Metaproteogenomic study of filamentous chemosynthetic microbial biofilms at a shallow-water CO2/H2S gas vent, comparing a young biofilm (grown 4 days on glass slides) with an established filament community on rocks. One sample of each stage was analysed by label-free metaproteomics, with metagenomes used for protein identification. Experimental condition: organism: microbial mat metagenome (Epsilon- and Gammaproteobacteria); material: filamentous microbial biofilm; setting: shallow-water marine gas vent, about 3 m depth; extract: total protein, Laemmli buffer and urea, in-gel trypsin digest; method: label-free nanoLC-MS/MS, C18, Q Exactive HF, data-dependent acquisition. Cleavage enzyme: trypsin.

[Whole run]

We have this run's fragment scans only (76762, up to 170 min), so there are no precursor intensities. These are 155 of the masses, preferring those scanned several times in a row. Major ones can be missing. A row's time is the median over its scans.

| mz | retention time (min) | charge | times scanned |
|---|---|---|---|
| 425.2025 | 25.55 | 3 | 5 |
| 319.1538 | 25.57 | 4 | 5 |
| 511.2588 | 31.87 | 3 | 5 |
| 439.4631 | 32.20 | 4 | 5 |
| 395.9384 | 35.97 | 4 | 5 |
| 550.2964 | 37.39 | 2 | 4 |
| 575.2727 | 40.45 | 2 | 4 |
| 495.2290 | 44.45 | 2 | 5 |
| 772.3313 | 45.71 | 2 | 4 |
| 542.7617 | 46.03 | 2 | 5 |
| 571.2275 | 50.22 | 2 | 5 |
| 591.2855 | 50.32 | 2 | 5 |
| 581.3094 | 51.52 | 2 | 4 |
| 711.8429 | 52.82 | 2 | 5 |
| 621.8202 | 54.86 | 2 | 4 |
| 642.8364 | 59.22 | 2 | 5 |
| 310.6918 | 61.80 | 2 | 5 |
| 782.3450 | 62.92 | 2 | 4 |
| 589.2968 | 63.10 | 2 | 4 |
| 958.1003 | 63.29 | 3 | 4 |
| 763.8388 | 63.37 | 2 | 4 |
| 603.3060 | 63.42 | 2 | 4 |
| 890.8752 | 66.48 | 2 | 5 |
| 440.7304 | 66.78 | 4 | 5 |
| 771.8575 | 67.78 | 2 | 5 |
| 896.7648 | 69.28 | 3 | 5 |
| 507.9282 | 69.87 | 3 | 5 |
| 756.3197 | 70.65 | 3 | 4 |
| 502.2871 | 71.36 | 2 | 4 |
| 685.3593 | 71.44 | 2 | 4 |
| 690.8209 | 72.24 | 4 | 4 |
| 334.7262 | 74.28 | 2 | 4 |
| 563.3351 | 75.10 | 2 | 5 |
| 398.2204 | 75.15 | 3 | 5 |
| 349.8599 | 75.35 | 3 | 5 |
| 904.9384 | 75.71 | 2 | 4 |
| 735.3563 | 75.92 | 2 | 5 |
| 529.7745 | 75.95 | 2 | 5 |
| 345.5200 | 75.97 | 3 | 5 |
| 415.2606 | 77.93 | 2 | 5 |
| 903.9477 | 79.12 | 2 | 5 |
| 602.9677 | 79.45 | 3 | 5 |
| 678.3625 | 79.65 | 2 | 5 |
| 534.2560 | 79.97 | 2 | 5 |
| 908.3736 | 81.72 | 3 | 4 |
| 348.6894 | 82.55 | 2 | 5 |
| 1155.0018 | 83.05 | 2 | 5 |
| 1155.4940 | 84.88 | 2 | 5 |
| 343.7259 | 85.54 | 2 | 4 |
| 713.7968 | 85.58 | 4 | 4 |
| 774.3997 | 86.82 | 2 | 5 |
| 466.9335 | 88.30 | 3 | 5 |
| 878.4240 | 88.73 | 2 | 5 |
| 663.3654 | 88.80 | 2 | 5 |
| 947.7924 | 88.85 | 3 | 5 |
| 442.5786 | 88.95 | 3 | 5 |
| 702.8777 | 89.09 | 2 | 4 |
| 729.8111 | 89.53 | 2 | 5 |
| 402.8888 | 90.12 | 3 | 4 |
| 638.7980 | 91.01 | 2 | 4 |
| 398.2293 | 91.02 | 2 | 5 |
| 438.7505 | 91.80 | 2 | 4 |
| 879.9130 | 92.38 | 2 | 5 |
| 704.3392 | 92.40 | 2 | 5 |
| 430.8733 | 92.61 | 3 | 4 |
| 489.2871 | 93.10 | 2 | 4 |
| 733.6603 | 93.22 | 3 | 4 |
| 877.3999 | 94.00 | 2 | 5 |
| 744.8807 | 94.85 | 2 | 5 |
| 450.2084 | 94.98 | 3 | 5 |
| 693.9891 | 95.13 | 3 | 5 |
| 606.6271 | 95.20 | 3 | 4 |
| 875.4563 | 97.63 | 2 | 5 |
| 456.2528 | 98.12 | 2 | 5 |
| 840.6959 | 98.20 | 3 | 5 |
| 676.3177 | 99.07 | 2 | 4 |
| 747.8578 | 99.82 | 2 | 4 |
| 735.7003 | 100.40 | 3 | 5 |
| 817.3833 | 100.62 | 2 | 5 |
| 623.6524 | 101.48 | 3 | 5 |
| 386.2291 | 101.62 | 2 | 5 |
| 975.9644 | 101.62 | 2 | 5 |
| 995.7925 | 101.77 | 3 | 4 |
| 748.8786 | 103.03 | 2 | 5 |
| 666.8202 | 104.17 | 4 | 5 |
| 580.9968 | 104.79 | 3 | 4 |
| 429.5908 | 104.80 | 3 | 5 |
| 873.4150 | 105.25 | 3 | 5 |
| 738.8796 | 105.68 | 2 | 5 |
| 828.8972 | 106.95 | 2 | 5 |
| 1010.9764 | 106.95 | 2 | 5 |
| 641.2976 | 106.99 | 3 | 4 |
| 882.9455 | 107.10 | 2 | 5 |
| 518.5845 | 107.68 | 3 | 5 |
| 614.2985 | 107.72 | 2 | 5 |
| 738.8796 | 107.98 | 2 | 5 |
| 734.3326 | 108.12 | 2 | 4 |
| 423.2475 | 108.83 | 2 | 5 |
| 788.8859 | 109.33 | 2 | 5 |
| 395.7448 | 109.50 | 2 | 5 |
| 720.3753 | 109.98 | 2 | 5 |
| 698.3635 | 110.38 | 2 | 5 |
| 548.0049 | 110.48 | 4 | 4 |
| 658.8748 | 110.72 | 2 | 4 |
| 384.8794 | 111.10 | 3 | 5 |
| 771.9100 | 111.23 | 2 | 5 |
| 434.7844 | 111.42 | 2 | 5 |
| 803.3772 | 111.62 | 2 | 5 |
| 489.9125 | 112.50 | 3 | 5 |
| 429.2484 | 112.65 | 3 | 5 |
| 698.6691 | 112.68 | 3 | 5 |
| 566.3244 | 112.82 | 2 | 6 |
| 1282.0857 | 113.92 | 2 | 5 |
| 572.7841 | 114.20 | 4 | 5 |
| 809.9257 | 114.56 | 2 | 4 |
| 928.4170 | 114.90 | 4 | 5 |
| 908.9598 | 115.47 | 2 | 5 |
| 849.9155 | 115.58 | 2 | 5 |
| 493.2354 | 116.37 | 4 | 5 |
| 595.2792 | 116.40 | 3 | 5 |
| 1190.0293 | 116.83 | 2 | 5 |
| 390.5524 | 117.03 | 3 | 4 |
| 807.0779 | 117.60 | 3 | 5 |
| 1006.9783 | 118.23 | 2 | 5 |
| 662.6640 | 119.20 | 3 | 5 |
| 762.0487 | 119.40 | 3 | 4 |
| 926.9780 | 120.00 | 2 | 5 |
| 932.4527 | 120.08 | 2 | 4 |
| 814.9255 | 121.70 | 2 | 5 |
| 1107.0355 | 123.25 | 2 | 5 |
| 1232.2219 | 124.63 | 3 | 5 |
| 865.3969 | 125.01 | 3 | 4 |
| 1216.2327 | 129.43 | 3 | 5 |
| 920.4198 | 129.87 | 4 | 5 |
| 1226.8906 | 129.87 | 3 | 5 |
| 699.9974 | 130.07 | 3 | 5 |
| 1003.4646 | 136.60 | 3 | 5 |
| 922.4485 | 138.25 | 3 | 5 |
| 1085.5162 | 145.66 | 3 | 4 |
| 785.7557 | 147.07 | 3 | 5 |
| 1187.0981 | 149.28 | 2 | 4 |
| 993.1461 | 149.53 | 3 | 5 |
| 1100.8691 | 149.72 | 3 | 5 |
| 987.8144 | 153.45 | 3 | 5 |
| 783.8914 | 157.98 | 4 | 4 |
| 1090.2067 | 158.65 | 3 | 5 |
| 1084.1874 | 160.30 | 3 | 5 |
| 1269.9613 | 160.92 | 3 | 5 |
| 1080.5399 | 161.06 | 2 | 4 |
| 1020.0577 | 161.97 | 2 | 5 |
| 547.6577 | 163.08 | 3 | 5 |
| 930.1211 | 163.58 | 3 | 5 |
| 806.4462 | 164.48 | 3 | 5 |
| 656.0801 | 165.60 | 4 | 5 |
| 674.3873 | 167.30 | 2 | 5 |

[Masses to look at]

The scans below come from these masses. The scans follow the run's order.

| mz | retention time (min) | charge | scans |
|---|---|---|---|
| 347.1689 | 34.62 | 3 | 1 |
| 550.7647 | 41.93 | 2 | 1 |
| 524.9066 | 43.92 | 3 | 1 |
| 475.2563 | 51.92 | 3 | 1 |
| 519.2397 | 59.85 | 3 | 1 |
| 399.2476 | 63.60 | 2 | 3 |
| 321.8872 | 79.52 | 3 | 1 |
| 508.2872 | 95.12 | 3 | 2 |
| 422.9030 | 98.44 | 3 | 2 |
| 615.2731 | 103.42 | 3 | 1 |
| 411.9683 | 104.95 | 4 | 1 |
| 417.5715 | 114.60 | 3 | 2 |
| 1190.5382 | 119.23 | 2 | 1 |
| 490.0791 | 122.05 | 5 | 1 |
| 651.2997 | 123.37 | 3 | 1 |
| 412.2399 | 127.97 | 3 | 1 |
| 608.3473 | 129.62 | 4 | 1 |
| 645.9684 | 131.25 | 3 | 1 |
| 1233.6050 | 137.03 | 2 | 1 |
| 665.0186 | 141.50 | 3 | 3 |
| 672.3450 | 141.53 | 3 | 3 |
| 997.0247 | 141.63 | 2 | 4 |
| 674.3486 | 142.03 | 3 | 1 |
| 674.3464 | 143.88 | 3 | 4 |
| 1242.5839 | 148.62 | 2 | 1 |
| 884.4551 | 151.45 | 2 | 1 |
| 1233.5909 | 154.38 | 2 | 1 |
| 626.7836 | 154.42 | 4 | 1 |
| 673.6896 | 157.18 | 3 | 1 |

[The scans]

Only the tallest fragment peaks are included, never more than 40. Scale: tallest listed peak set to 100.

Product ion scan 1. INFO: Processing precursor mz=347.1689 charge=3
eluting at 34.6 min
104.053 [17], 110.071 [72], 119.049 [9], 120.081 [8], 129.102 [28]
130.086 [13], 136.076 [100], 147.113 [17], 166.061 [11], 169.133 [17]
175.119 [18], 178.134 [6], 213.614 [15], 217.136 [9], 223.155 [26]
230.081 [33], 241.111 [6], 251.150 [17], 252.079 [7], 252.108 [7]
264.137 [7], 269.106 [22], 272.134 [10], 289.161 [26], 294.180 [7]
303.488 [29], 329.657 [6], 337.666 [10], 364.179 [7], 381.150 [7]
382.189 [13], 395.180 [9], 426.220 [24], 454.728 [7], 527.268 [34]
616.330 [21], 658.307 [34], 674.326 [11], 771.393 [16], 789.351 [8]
What each peak is: 175.12 (y1 +R), 289.16 (y2 +N), 426.22 (y3 +H), 213.61 (y3^2+), 527.27 (y4 +T), 264.14 (y4^2+), 658.31 (y5 +M), 329.66 (y5^2+), 771.39 (y6 +L), 454.73 (y7^2+ +H), 303.49 (y7^3+), 269.11 (b2 +MH), 382.19 (b3 +L), 272.13 (y2-17), 364.18 (b3-18), 241.11 (a2), 223.16 (int(HL-28)), 251.15 (int(HL)), 252.11 (int(HN)), 104.05 (Imm-M), 110.07 (Imm-H)
Top hit: MHLMTHNR
Confidence: confident, 99%

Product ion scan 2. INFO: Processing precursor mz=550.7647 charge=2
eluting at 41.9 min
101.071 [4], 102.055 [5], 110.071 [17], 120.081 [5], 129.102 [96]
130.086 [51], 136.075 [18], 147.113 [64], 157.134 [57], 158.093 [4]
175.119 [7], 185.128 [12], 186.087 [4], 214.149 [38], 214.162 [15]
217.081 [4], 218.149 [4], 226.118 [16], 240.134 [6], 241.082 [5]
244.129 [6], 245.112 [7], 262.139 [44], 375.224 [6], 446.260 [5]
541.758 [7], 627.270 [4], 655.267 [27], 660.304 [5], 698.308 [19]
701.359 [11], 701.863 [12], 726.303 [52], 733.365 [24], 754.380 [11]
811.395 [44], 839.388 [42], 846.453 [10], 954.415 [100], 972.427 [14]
What each peak is: 147.11 (y1 +K), 262.14 (y2 +D), 375.22 (y3 +L), 446.26 (y4 +A), 241.08 (b2 +[-17.0265]-QE), 655.27 (b5 +ERE), 726.30 (b6 +A), 839.39 (b7 +L), 954.42 (b8 +D), 129.10 (y1-18), 130.09 (y1-17), 244.13 (y2-18), 245.11 (y2-17), 627.27 (a5), 698.31 (a6), 811.40 (a7), 541.76 (prec-18^2+), 157.13 (int(AL-28)), 185.13 (int(AL)), 101.07 (Imm-Q), 102.06 (Imm-E)
Top hit: [-17.0265]-QEEREALDK
Confidence: confident, 99%

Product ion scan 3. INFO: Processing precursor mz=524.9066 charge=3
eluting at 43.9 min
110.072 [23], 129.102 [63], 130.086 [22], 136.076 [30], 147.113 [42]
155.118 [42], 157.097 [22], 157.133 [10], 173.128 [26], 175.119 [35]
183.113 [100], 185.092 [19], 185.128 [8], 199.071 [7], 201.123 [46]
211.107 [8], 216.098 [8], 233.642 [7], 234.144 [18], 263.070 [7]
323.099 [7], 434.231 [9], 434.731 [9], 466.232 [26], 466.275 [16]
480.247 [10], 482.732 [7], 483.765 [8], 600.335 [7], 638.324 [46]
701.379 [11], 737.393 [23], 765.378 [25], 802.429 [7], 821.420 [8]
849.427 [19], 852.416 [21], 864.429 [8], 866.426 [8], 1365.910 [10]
What each peak is: 175.12 (y1 +R), 466.28 (y3 +YK), 233.64 (y3^2+), 638.32 (y5 +GD), 737.39 (y6 +V), 852.42 (y7 +D), 211.11 (b2-18), 201.12 (a2), 136.08 (Imm-Y)
Top hit: EVDM[+15.9949]TQDVGDYKR as its M+1 isotope
Confidence: probable, 90%

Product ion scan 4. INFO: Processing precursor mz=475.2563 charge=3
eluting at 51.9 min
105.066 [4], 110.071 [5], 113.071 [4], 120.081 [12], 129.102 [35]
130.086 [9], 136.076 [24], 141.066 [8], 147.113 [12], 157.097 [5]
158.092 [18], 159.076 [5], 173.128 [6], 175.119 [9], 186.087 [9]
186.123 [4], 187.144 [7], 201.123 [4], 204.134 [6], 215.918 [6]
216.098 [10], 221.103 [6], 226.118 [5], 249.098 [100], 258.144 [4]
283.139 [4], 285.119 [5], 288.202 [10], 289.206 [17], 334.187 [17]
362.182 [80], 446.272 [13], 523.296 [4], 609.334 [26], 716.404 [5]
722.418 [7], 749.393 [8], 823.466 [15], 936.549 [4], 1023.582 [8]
What each peak is: 147.11 (y1 +K), 446.27 (y4 +GNK), 609.33 (y5 +Y), 722.42 (y6 +I), 823.47 (y7 +T), 936.55 (y8 +I), 1023.58 (y9 +S), 186.09 (b2 +NA), 129.10 (y1-18), 130.09 (y1-17), 158.09 (a2), 136.08 (Imm-Y)
Top hit: NASQSITIYGNKK
Confidence: confident, 99%

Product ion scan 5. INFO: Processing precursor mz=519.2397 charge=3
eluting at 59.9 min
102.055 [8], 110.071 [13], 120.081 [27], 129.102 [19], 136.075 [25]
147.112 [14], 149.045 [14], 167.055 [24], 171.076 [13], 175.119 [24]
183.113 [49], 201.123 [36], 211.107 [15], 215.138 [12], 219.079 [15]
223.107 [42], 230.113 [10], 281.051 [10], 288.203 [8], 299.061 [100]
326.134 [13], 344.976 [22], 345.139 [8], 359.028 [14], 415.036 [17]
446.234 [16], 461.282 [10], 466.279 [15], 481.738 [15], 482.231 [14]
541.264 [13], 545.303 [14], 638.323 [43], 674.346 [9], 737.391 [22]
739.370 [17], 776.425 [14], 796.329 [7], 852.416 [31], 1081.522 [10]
What each peak is: 175.12 (y1 +R), 466.28 (y3 +YK), 638.32 (y5 +GD), 737.39 (y6 +V), 852.42 (y7 +D), 1081.52 (y9 +TQ), 541.26 (y9^2+), 481.74 (y8-18^2+), 482.23 (y8-17^2+), 211.11 (b2-18), 326.13 (b3-18), 102.06 (a1), 201.12 (a2), 345.14 (int(TQD)), 136.08 (Imm-Y)
Top hit: EVDMTQDVGDYKR
Confidence: confident, 99%

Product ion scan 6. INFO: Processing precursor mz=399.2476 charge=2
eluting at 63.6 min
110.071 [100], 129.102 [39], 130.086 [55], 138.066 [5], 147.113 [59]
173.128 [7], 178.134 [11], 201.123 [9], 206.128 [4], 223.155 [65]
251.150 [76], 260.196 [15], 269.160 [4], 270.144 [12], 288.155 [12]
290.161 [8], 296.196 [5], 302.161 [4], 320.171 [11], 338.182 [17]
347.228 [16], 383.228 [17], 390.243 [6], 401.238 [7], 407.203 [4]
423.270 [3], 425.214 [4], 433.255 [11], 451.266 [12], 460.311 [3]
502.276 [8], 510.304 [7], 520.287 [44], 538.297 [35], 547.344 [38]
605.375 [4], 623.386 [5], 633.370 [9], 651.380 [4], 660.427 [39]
What each peak is: 147.11 (y1 +K), 260.20 (y2 +I), 347.23 (y3 +S), 460.31 (y4 +L), 547.34 (y5 +S), 660.43 (y6 +L), 251.15 (b2 +HL), 338.18 (b3 +S), 451.27 (b4 +L), 538.30 (b5 +S), 651.38 (b6 +I), 129.10 (y1-18), 130.09 (y1-17), 320.17 (b3-18), 433.26 (b4-18), 520.29 (b5-18), 633.37 (b6-18), 223.16 (a2), 423.27 (a4), 510.30 (a5), 623.39 (a6), 390.24 (prec-18^2+), 173.13 (int(LS-28)), 201.12 (int(LS)), 270.14 (int(SLS-18)), 288.16 (int(SLS)), 401.24 (int(LSLS)), 110.07 (Imm-H)
Top hit: HLSLSIK
Confidence: confident, 99%

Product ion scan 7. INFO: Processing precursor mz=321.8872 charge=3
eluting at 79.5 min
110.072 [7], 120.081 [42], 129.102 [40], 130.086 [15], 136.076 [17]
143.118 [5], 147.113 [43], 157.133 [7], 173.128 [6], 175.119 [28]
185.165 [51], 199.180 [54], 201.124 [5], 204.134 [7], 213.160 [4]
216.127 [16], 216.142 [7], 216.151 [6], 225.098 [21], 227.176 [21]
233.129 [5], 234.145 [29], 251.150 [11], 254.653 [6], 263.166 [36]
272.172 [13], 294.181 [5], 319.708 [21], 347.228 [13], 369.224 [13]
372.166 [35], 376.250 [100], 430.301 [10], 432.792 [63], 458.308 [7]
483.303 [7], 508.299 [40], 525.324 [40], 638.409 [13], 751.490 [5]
What each peak is: 175.12 (y1 +R), 272.17 (y2 +P), 525.32 (y4 +PR), 263.17 (y4^2+), 638.41 (y5 +L), 319.71 (y5^2+), 751.49 (y6 +L), 376.25 (y6^2+), 432.79 (y7^2+ +I), 213.16 (b2 +VI), 508.30 (y4-17), 254.65 (y4-17^2+), 185.17 (a2), 199.18 (int(IL-28)), 227.18 (int(IL))
Top hit: VILLPRPR
Confidence: confident, 99%

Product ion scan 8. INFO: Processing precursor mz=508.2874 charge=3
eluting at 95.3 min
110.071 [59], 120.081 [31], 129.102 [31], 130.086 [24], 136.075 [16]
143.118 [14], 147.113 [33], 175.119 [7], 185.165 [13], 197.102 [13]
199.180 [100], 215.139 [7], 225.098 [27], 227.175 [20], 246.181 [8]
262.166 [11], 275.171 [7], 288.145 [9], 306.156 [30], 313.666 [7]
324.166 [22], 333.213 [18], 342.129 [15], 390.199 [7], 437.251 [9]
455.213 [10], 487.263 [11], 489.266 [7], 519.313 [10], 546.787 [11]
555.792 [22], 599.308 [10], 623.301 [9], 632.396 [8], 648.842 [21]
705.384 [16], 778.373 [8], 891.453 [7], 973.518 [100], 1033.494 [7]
What each peak is: none made
Top hit: no reliable match

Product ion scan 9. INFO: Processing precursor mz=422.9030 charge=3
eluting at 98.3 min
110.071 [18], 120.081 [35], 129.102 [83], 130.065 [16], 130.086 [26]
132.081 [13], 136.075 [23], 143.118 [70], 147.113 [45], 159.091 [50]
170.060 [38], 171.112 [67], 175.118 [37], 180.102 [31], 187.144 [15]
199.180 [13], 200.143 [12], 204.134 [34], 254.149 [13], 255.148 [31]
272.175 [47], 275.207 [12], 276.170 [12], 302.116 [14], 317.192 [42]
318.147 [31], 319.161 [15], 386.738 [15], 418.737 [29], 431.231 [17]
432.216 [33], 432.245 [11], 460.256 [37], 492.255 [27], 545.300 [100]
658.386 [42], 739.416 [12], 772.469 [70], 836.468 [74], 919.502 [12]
What each peak is: 147.11 (y1 +K), 275.21 (y2 +K), 739.42 (y6), 836.47 (y7 +P), 418.74 (y7^2+), 492.26 (y8^2+ +M[+15.9949]), 171.11 (b2 +IG), 431.23 (b4 +IM[+15.9949]), 129.10 (y1-18), 130.09 (y1-17), 772.47 (y7-64), 386.74 (y7-64^2+), 919.50 (y8-64), 460.26 (y8-64^2+), 143.12 (a2), 302.12 (int(M[+15.9949]PG)), 318.15 (int(GIM[+15.9949])), 120.08 (Imm-F)
Top hit: IGIM[+15.9949]PGM[+15.9949]IFKK
Confidence: confident, 99%

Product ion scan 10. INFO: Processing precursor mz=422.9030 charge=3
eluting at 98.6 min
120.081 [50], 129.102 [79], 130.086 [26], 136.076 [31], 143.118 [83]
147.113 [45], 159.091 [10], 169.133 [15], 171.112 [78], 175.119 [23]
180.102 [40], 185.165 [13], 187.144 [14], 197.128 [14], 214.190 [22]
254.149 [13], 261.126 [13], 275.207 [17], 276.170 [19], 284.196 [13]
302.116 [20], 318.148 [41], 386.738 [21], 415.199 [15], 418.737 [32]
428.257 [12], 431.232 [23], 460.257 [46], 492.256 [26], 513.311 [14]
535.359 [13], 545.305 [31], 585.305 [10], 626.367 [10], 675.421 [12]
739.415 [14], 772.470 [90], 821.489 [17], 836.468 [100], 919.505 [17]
The same precursor as scan 9 and at about the same time. Shared peaks include that scan's b2, b4, y1, y2, y6, y7, y7^2+ and y8^2+.
What each peak is: 147.11 (y1 +K), 275.21 (y2 +K), 535.36 (y4 +IF), 739.42 (y6 +GM[+15.9949]), 836.47 (y7 +P), 418.74 (y7^2+), 492.26 (y8^2+ +M[+15.9949]), 171.11 (b2 +IG), 284.20 (b3 +I), 431.23 (b4 +M[+15.9949]), 585.31 (b6 +PG), 129.10 (y1-18), 130.09 (y1-17), 675.42 (y6-64), 772.47 (y7-64), 386.74 (y7-64^2+), 919.51 (y8-64), 460.26 (y8-64^2+), 143.12 (a2), 261.13 (int(IM[+15.9949])), 276.17 (int(FK)), 302.12 (int(M[+15.9949]PG)), 318.15 (int(GIM[+15.9949])), 415.20 (int(GIM[+15.9949]P)), 120.08 (Imm-F)
Top hit: IGIM[+15.9949]PGM[+15.9949]IFKK
Confidence: confident, 99%

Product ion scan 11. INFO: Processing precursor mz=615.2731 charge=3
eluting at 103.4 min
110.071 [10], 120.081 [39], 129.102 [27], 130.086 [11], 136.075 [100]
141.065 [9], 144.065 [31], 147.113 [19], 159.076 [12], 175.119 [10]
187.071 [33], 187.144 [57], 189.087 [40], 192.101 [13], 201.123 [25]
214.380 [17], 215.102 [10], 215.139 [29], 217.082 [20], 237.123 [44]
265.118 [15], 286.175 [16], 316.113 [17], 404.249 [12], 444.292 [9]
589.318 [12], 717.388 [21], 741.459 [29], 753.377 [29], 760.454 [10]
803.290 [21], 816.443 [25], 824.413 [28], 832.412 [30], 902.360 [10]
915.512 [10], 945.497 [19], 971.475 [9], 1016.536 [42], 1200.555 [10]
What each peak is: 147.11 (y1 +K), 404.25 (y3 +KE), 753.38 (y6 +SFD), 824.41 (y7 +A), 971.48 (y8 +F), 1200.56 (y10 +DN), 217.08 (b2 +DT), 129.10 (y1-18), 130.09 (y1-17), 189.09 (a2), 120.08 (Imm-F), 136.08 (Imm-Y)
Top hit: DTYTYDNFASFDKEK
Confidence: confident, 99%

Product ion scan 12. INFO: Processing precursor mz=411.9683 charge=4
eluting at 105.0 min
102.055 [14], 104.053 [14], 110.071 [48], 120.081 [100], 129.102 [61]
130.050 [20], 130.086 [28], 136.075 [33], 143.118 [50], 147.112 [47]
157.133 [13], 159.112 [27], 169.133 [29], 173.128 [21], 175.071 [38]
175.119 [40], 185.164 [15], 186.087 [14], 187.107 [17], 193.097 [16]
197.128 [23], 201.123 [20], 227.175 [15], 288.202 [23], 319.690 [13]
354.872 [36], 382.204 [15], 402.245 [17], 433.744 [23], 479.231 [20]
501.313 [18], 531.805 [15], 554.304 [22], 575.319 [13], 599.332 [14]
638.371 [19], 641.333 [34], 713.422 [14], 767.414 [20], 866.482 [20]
What each peak is: 175.12 (y1 +R), 288.20 (y2 +I), 554.30 (y4 +HE), 641.33 (y5 +S), 479.23 (y8^2+ +ANM), 575.32 (b5), 102.06 (Imm-E), 104.05 (Imm-M), 110.07 (Imm-H), 120.08 (Imm-F)
Top hit: AKDLFLANMSHEIR
Confidence: probable, 90%

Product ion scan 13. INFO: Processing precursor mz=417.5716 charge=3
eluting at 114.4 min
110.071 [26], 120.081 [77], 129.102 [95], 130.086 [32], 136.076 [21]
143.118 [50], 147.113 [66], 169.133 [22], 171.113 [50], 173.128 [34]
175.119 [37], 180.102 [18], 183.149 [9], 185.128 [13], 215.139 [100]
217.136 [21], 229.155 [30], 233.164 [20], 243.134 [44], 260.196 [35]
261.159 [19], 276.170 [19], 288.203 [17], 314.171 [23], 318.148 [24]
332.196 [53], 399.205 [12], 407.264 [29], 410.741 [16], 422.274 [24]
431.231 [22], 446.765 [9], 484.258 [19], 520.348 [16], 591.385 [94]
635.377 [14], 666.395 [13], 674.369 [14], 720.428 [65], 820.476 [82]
Relative to scan 9, the neutral mass is about 15.99 Da lighter. The peaks in common include that scan's b2, b4 and y1. Moved by the same mass, divided by the ion's charge: scan 9's y7 to 820.48, y7^2+ to 410.74, y8^2+ to 484.26.
What each peak is: 147.11 (y1 +K), 422.27 (y3 +FK), 666.40 (y5 +MI), 820.48 (y7 +PG), 410.74 (y7^2+), 484.26 (y8^2+ +M[+15.9949]), 171.11 (b2 +IG), 431.23 (b4 +IM[+15.9949]), 129.10 (y1-18), 130.09 (y1-17), 143.12 (a2), 318.15 (int(GIM[+15.9949])), 399.21 (int(PGMI)), 674.37 (int(PGMIFK)), 120.08 (Imm-F)
Top hit: IGIM[+15.9949]PGMIFKK
Confidence: confident, 99%

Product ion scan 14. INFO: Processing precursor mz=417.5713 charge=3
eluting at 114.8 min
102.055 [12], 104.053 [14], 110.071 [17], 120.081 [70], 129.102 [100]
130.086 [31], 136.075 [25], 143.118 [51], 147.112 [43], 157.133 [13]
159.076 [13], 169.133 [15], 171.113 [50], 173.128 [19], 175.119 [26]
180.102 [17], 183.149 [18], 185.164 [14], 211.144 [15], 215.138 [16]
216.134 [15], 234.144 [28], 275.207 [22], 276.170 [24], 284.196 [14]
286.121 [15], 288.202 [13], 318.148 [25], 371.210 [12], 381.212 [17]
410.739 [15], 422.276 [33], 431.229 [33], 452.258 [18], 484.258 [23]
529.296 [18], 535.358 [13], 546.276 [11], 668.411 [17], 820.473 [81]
The same precursor as scan 13 and at about the same time. Shared peaks include scan 13's b2, b4, y1, y3, y7, y7^2+ and y8^2+.
What each peak is: 147.11 (y1 +K), 275.21 (y2 +K), 422.28 (y3 +F), 535.36 (y4 +I), 820.47 (y7 +PGM), 410.74 (y7^2+), 484.26 (y8^2+ +M[+15.9949]), 171.11 (b2 +IG), 284.20 (b3 +I), 431.23 (b4 +M[+15.9949]), 129.10 (y1-18), 130.09 (y1-17), 452.26 (y8-64^2+), 143.12 (a2), 276.17 (int(FK)), 286.12 (int(PGM)), 318.15 (int(GIM[+15.9949])), 546.28 (int(PGMIF)), 104.05 (Imm-M), 120.08 (Imm-F)
Top hit: IGIM[+15.9949]PGMIFKK
Confidence: confident, 99%

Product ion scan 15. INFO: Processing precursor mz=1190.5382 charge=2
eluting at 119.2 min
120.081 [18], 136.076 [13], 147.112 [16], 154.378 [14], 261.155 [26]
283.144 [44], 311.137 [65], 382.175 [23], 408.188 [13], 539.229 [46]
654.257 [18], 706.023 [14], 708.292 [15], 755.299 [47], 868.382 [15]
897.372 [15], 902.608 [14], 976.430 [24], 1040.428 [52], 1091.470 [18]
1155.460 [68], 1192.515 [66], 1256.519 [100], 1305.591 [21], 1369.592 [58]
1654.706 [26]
What each peak is: none made
Top hit: unassigned

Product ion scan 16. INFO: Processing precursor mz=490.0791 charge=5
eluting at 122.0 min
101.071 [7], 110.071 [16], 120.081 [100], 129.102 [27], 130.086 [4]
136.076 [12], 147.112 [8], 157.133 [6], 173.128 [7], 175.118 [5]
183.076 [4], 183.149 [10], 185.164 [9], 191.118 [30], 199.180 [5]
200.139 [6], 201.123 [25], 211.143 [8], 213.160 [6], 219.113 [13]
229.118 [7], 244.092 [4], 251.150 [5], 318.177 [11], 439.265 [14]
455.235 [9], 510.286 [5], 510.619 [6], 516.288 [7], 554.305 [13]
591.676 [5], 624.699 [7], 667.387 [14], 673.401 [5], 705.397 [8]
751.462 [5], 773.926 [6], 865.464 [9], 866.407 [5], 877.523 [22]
What each peak is: 147.11 (y1 +K), 318.18 (y4 +GGG), 455.24 (y5 +H), 554.31 (y6 +V), 667.39 (y7 +I), 877.52 (y9 +PI), 439.27 (y9^2+), 705.40 (y14^2+), 773.93 (y15^2+ +H), 516.29 (y15^3+), 591.68 (y17^3+ +LL), 624.70 (y18^3+ +V), 219.11 (b2 +FA), 129.10 (y1-18), 130.09 (y1-17), 673.40 (y14-64^2+), 510.29 (b9-18^2+), 191.12 (a2), 173.13 (int(TV-28)), 183.15 (int(PI-28)), 185.16 (int(IV-28)), 201.12 (int(TV)), 211.14 (int(PI)), 213.16 (int(IV)), 229.12 (int(DI)), 244.09 (int(QD)), 251.15 (int(LH)), 101.07 (Imm-Q), 110.07 (Imm-H), 120.08 (Imm-F)
Top hit: FAQDIVLLHTVGM[+15.9949]KPIIVHGGGK
Confidence: confident, 99%

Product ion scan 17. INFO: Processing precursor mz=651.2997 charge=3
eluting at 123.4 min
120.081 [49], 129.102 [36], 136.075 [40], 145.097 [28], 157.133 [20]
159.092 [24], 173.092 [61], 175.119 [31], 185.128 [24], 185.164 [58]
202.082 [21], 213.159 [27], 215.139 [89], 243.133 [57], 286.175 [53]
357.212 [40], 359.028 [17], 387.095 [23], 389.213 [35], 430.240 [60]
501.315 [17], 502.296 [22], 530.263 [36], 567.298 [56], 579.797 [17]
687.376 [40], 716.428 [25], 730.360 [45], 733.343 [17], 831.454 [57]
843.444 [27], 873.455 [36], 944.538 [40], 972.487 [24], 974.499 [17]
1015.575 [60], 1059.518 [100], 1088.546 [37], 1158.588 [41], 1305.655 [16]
What each peak is: none made
Top hit: unassigned

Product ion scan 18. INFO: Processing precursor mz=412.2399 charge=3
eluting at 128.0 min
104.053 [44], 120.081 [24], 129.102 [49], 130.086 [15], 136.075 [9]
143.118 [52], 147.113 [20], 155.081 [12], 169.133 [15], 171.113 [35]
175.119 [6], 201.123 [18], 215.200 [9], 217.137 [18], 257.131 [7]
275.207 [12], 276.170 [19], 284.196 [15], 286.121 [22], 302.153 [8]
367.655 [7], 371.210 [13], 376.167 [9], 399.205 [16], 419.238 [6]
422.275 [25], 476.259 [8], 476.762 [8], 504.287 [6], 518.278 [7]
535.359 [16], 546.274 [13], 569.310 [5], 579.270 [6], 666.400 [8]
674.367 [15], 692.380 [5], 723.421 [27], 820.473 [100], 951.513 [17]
Relative to scan 14, this peptide measures about 15.99 Da lighter. The peaks in common include that scan's b2, b3, y1, y2, y3, y4 and y7. Shifted by that mass, divided by the ion's charge: scan 14's y8^2+ to 476.26.
What each peak is: 147.11 (y1 +K), 275.21 (y2 +K), 422.28 (y3 +F), 535.36 (y4 +I), 666.40 (y5 +M), 723.42 (y6 +G), 820.47 (y7 +P), 951.51 (y8 +M), 476.26 (y8^2+), 171.11 (b2 +IG), 284.20 (b3 +I), 569.31 (b6 +MPG), 129.10 (y1-18), 130.09 (y1-17), 143.12 (a2), 155.08 (int(PG)), 276.17 (int(FK)), 286.12 (int(MPG)), 302.15 (int(GIM)), 399.21 (int(GIMP)), 546.27 (int(PGMIF)), 674.37 (int(PGMIFK)), 104.05 (Imm-M), 120.08 (Imm-F), 476.76 (y8^2+ M+1)
Top hit: IGIMPGMIFKK
Confidence: confident, 99%

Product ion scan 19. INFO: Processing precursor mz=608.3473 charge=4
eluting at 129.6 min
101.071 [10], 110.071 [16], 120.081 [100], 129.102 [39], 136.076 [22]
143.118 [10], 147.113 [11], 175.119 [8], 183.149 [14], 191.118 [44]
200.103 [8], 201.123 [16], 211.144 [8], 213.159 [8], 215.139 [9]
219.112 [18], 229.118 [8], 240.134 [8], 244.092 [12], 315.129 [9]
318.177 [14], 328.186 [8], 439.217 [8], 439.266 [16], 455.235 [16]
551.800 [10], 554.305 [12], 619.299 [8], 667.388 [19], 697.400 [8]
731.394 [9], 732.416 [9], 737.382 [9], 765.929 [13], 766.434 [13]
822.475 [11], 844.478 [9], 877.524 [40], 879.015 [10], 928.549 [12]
Against scan 16, this peptide measures about 16.00 Da lighter. The peaks in common include that scan's b2, y1, y4, y5, y6, y7, y9 and y9^2+. Moved by the same mass, divided by the ion's charge: scan 16's y14^2+ to 697.40, y15^2+ to 765.93.
What each peak is: 147.11 (y1 +K), 318.18 (y4 +GGG), 455.24 (y5 +H), 554.31 (y6 +V), 667.39 (y7 +I), 877.52 (y9 +PI), 439.27 (y9^2+), 697.40 (y14^2+), 765.93 (y15^2+ +H), 822.48 (y16^2+ +L), 879.02 (y17^2+ +L), 928.55 (y18^2+ +V), 219.11 (b2 +FA), 129.10 (y1-18), 191.12 (a2), 183.15 (int(PI-28)), 200.10 (int(AQ)), 201.12 (int(TV)), 211.14 (int(PI)), 213.16 (int(IV)), 229.12 (int(DI)), 244.09 (int(QD)), 315.13 (int(AQD)), 328.19 (int(DIV)), 101.07 (Imm-Q), 110.07 (Imm-H), 120.08 (Imm-F), 766.43 (y15^2+ M+1)
Top hit: FAQDIVLLHTVGMKPIIVHGGGK
Confidence: confident, 99%

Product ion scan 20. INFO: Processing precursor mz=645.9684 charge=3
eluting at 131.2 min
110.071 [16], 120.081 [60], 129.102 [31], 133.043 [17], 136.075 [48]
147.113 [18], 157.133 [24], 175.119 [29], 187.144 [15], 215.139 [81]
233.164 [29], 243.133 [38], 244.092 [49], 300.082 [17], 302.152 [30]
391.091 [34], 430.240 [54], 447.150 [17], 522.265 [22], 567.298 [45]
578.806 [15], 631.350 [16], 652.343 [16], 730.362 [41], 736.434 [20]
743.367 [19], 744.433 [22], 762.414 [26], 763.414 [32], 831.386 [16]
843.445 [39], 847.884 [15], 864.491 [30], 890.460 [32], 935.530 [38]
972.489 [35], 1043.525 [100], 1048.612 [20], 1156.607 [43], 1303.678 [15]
What each peak is: 175.12 (y1 +R), 430.24 (y4 +GPT), 567.30 (y5 +H), 730.36 (y6 +Y), 843.45 (y7 +L), 972.49 (y8 +E), 1043.53 (y9 +A), 522.27 (y9^2+), 243.13 (b2 +IE), 215.14 (a2), 110.07 (Imm-H), 120.08 (Imm-F), 133.04 (Imm-C(cam)), 136.08 (Imm-Y)
Top hit: IEEDC[+57.0215]FVAELYHGPTR
Confidence: confident, 99%

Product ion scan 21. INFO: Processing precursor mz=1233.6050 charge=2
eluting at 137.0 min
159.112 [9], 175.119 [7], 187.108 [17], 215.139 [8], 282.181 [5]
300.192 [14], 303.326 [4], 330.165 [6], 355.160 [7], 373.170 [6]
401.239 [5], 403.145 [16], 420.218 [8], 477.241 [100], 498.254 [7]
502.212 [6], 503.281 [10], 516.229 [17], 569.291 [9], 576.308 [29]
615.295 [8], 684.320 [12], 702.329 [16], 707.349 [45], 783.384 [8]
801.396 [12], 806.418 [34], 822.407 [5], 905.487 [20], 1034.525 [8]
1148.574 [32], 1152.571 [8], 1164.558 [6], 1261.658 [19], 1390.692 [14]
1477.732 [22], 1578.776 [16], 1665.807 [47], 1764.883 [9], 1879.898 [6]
What each peak is: none made
Top hit: unknown

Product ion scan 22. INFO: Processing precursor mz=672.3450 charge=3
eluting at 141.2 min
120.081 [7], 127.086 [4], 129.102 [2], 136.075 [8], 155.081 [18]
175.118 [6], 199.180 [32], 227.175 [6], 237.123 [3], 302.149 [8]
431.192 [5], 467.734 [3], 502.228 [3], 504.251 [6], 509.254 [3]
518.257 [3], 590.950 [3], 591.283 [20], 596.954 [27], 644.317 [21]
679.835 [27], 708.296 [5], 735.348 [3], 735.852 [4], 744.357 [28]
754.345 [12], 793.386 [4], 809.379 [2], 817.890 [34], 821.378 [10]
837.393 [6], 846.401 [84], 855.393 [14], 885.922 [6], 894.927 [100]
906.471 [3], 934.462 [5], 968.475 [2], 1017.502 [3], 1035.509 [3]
What each peak is: none made
Top hit: unassigned

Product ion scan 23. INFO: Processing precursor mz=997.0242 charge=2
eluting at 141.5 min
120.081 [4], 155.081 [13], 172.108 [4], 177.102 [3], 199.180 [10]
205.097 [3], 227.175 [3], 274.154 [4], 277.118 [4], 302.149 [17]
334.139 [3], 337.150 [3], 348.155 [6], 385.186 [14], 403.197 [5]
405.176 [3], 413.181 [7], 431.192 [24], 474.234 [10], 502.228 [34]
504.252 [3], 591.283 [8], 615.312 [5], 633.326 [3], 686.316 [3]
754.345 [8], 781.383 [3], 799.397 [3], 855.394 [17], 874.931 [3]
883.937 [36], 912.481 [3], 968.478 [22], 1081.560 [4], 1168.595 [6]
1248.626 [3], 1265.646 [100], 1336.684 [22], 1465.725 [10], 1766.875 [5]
What each peak is: 504.25 (y4), 591.28 (y5 +S), 754.35 (y6 +Y), 855.39 (y7 +T), 968.48 (y8 +L), 1081.56 (y9 +I), 1168.60 (y10 +S), 1265.65 (y11 +P), 633.33 (y11^2+), 1336.68 (y12 +A), 1465.73 (y13 +E), 1766.88 (y16 +PGF), 883.94 (y16^2+), 227.18 (b2 +LI), 912.48 (b9), 1248.63 (y11-17), 874.93 (y16-18^2+), 199.18 (a2), 155.08 (int(PG)), 177.10 (int(GF-28)), 205.10 (int(GF)), 277.12 (int(FE)), 302.15 (int(PGF)), 334.14 (int(GFE)), 348.16 (int(FEA)), 405.18 (int(GFEA)), 431.19 (int(PGFE)), 502.23 (int(PGFEA)), 120.08 (Imm-F)
Top hit: LIPGFEAPSILTYSSQNR
Confidence: confident, 99%

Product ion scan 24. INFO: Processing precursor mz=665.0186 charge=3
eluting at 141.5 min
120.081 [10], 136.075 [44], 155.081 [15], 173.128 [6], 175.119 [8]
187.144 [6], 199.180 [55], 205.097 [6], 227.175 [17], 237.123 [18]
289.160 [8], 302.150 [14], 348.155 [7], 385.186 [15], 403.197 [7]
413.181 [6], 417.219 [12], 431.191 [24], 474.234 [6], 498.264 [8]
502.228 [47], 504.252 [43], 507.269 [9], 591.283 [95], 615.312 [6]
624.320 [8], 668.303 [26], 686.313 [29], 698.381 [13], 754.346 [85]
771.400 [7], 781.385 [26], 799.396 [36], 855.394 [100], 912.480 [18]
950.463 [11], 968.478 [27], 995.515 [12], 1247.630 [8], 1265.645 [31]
The same neutral mass as scan 23, at another charge and at about the same time. The peaks in common include that scan's b2, b9, y4, y5, y6, y7, y8 and y11.
What each peak is: 175.12 (y1 +R), 289.16 (y2 +N), 417.22 (y3 +Q), 504.25 (y4 +S), 591.28 (y5 +S), 754.35 (y6 +Y), 855.39 (y7 +T), 968.48 (y8 +L), 1265.65 (y11 +PSI), 227.18 (b2 +LI), 912.48 (b9), 950.46 (y8-18), 1247.63 (y11-18), 624.32 (y11-18^2+), 199.18 (a2), 155.08 (int(PG)), 205.10 (int(GF)), 302.15 (int(PGF)), 348.16 (int(FEA)), 431.19 (int(PGFE)), 502.23 (int(PGFEA)), 120.08 (Imm-F), 136.08 (Imm-Y)
Top hit: LIPGFEAPSILTYSSQNR
Confidence: confident, 99%

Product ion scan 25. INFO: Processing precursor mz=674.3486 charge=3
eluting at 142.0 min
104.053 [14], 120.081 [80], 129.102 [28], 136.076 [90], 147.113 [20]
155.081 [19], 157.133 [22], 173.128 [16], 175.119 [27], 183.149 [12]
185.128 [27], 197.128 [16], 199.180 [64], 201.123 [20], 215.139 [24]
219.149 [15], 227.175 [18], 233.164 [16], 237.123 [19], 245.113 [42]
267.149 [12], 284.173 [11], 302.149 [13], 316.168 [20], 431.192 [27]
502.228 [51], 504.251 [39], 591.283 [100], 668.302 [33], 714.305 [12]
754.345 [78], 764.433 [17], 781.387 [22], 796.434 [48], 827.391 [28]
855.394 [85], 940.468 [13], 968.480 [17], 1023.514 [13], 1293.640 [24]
Against scan 24, this peptide measures about 27.99 Da heavier. Recurring here: scan 24's b2, y1, y4, y5, y6, y7 and y8. Shifted by that mass: scan 24's b9 to 940.47, y11 to 1293.64.
What each peak is: 175.12 (y1 +R), 504.25 (y4 +SQN), 591.28 (y5 +S), 754.35 (y6 +Y), 855.39 (y7 +T), 968.48 (y8 +L), 1293.64 (y11 +PS[+27.9949]I), 227.18 (b2 +LI), 940.47 (b9), 199.18 (a2), 155.08 (int(PG)), 197.13 (int(LT-18)), 215.14 (int(LT)), 302.15 (int(PGF)), 431.19 (int(PGFE)), 502.23 (int(PGFEA)), 120.08 (Imm-F), 136.08 (Imm-Y)
Top hit: LIPGFEAPS[+27.9949]ILTYSSQNR
Confidence: probable, 85%

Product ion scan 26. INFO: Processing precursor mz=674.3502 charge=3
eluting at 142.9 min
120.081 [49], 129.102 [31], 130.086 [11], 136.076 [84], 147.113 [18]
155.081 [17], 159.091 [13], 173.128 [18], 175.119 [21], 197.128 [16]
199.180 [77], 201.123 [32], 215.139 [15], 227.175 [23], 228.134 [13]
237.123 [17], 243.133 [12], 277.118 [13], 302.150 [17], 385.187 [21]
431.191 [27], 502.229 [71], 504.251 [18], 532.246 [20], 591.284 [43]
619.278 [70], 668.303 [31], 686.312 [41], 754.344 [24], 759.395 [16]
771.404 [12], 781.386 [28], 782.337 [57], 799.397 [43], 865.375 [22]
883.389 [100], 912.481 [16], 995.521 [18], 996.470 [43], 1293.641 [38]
What each peak is: 175.12 (y1 +R), 504.25 (y4 +SQN), 619.28 (y5 +S[+27.9949]), 782.34 (y6 +Y), 883.39 (y7 +T), 996.47 (y8 +L), 1293.64 (y11 +PSI), 227.18 (b2 +LI), 912.48 (b9), 865.38 (y7-18), 199.18 (a2), 155.08 (int(PG)), 173.13 (int(SI-28)), 197.13 (int(LT-18)), 201.12 (int(SI)), 215.14 (int(LT)), 277.12 (int(FE)), 302.15 (int(PGF)), 431.19 (int(PGFE)), 502.23 (int(PGFEA)), 120.08 (Imm-F), 136.08 (Imm-Y)
Top hit: LIPGFEAPSILTYS[+27.9949]SQNR
Confidence: unlikely, 35%
Runners-up: LIPGFEAPSILTYSS[+27.9949]QNR, unlikely, 35%; LIPGFEAPSILT[+27.9949]YSSQNR, unlikely, 15%

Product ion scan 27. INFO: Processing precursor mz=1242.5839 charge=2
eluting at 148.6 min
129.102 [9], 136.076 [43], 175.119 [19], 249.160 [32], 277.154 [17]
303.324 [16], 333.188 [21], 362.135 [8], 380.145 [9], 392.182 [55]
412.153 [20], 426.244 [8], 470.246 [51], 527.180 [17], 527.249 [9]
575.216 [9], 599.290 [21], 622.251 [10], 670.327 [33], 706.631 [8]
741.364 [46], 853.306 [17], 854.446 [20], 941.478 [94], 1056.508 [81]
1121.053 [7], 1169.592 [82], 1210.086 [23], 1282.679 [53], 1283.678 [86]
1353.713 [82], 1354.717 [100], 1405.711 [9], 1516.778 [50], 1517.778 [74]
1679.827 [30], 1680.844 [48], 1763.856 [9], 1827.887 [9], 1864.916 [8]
What each peak is: 175.12 (y1 +R), 333.19 (y3 +SA), 470.25 (y4 +H), 599.29 (y5 +E), 670.33 (y6 +A), 741.36 (y7 +A), 854.45 (y8 +L), 941.48 (y9 +S), 1056.51 (y10 +D), 1169.59 (y11 +L), 1282.68 (y12 +L), 1353.71 (y13 +A), 1516.78 (y14 +Y), 1679.83 (y15 +Y), 277.15 (b2 +YI), 392.18 (b3 +D), 249.16 (a2), 362.14 (int(DYT-18)), 380.15 (int(DYT)), 412.15 (int(YTM[+15.9949])), 527.18 (int(DYTM[+15.9949])), 575.22 (int(YTM[+15.9949]Y)), 136.08 (Imm-Y), 1283.68 (y12 M+1), 1354.72 (y13 M+1), 1517.78 (y14 M+1), 1680.84 (y15 M+1)
Top hit: YIDYTM[+15.9949]YYALLDSLAAEHSAR as its M+2 isotope
Confidence: confident, 99%

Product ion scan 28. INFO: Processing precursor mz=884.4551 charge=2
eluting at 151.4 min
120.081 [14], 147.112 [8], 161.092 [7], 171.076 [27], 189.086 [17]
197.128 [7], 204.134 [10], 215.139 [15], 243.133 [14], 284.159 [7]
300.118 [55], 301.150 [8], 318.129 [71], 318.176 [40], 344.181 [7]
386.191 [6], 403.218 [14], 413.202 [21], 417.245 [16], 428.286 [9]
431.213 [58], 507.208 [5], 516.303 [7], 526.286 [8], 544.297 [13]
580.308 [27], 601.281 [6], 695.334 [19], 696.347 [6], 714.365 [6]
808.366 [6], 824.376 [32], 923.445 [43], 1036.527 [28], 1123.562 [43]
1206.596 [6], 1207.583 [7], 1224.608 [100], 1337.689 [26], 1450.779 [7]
What each peak is: none made
Top hit: none found

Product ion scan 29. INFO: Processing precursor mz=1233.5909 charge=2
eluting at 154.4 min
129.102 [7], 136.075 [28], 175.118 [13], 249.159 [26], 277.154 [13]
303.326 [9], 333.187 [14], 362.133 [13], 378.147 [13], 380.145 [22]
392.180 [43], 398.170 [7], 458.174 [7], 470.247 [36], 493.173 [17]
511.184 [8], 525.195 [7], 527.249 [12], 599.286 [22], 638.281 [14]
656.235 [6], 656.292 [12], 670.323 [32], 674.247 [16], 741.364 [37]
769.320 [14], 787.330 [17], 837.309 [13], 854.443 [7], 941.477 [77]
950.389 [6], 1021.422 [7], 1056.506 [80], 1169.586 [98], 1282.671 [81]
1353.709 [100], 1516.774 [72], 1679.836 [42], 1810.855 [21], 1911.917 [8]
What each peak is: 175.12 (y1 +R), 333.19 (y3 +SA), 470.25 (y4 +H), 599.29 (y5 +E), 670.32 (y6 +A), 741.36 (y7 +A), 854.44 (y8 +L), 941.48 (y9 +S), 1056.51 (y10 +D), 1169.59 (y11 +L), 1282.67 (y12 +L), 1353.71 (y13 +A), 1516.77 (y14 +Y), 1679.84 (y15 +Y), 1810.86 (y16 +M), 1911.92 (y17 +T), 277.15 (b2 +YI), 392.18 (b3 +D), 656.29 (b5 +YT), 787.33 (b6 +M), 950.39 (b7 +Y), 638.28 (b5-18), 769.32 (b6-18), 249.16 (a2), 362.13 (int(DYT-18)), 380.15 (int(DYT)), 398.17 (int(YYA)), 458.17 (int(MYY)), 511.18 (int(DYTM)), 136.08 (Imm-Y)
Top hit: YIDYTMYYALLDSLAAEHSAR
Confidence: confident, 99%

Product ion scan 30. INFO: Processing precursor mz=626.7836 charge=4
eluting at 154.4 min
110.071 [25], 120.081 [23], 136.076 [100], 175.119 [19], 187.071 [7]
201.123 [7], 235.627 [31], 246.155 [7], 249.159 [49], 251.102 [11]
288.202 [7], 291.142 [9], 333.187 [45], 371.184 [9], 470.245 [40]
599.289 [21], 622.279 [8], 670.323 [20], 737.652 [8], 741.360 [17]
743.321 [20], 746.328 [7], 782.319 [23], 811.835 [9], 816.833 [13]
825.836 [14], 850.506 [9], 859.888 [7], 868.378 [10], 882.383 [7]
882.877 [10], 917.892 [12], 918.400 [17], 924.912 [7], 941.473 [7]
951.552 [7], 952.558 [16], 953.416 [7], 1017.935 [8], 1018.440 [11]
Compared with scan 29, the neutral mass is about 37.94 Da heavier. Recurring here: that scan's y1, y3, y4, y5, y6, y7 and y9.
What each peak is: 175.12 (y1 +R), 246.16 (y2 +A), 333.19 (y3 +S), 470.25 (y4 +H), 235.63 (y4^2+), 599.29 (y5 +E), 670.32 (y6 +A), 741.36 (y7 +A), 371.18 (y7^2+), 941.47 (y9 +SL), 924.91 (y16^2+), 743.32 (y19^3+ +DYT), 291.14 (y5-18^2+), 249.16 (a2), 622.28 (prec-18^4+), 201.12 (int(SL)), 110.07 (Imm-H), 136.08 (Imm-Y)
Top hit: YIDYTMYYALLDSLAAEHSAR and a calcium ion in place of two protons (+37.947 Da), position not fixed by the fragments
Confidence: probable, 90%

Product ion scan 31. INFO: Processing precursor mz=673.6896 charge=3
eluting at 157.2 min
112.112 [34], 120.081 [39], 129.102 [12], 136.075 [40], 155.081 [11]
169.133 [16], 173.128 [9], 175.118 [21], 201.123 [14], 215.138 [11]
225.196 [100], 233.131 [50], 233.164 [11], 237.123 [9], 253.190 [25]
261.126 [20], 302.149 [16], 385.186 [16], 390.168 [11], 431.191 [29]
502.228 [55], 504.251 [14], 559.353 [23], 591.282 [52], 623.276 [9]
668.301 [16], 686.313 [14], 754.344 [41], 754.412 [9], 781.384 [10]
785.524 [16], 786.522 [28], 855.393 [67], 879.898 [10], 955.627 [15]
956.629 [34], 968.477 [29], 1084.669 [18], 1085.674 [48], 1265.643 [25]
What each peak is: 175.12 (y1 +R), 504.25 (y4 +SQN), 591.28 (y5 +S), 754.34 (y6 +Y), 855.39 (y7 +T), 968.48 (y8 +L), 1265.64 (y11 +PSI), 253.19 (b2 +[+26.0157]-LI), 754.41 (b7), 112.11 (a1), 225.20 (a2), 155.08 (int(PG)), 173.13 (int(SI-28)), 201.12 (int(SI)), 215.14 (int(LT)), 302.15 (int(PGF)), 431.19 (int(PGFE)), 502.23 (int(PGFEA)), 120.08 (Imm-F), 136.08 (Imm-Y)
Top hit: [+26.0157]-LIPGFEAPSILTYSSQNR
Confidence: unlikely, 35%

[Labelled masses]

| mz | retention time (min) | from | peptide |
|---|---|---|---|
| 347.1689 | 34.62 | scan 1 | MHLMTHNR |
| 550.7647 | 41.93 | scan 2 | [-17.0265]-QEEREALDK |
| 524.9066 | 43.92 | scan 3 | EVDM[+15.9949]TQDVGDYKR as its M+1 isotope |
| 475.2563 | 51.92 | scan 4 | NASQSITIYGNKK |
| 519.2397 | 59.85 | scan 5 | EVDMTQDVGDYKR |
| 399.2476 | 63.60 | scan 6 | HLSLSIK |
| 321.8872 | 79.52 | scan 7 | VILLPRPR |
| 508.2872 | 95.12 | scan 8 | unlabelled |
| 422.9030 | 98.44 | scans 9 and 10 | IGIM[+15.9949]PGM[+15.9949]IFKK |
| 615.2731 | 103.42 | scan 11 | DTYTYDNFASFDKEK |
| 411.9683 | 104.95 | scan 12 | AKDLFLANMSHEIR |
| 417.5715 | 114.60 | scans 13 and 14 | IGIM[+15.9949]PGMIFKK |
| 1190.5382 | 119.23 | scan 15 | unlabelled |
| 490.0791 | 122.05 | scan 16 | FAQDIVLLHTVGM[+15.9949]KPIIVHGGGK |
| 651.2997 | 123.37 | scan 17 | unlabelled |
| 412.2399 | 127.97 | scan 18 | IGIMPGMIFKK |
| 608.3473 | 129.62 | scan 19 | FAQDIVLLHTVGMKPIIVHGGGK |
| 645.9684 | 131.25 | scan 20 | IEEDC[+57.0215]FVAELYHGPTR |
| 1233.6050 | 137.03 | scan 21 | unlabelled |
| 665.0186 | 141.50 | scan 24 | LIPGFEAPSILTYSSQNR |
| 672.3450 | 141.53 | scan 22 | unlabelled |
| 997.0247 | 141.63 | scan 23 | LIPGFEAPSILTYSSQNR |
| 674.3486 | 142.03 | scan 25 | LIPGFEAPS[+27.9949]ILTYSSQNR |
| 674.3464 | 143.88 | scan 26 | LIPGFEAPSILTYS[+27.9949]SQNR (site uncertain) |
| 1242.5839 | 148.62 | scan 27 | YIDYTM[+15.9949]YYALLDSLAAEHSAR as its M+2 isotope |
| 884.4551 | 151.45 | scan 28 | unlabelled |
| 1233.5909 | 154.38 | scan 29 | YIDYTMYYALLDSLAAEHSAR |
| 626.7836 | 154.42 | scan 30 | YIDYTMYYALLDSLAAEHSAR with a calcium ion in place of two protons (+37.947 Da) (unlocalised) |
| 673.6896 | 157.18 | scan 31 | [+26.0157]-LIPGFEAPSILTYSSQNR (only a guess) |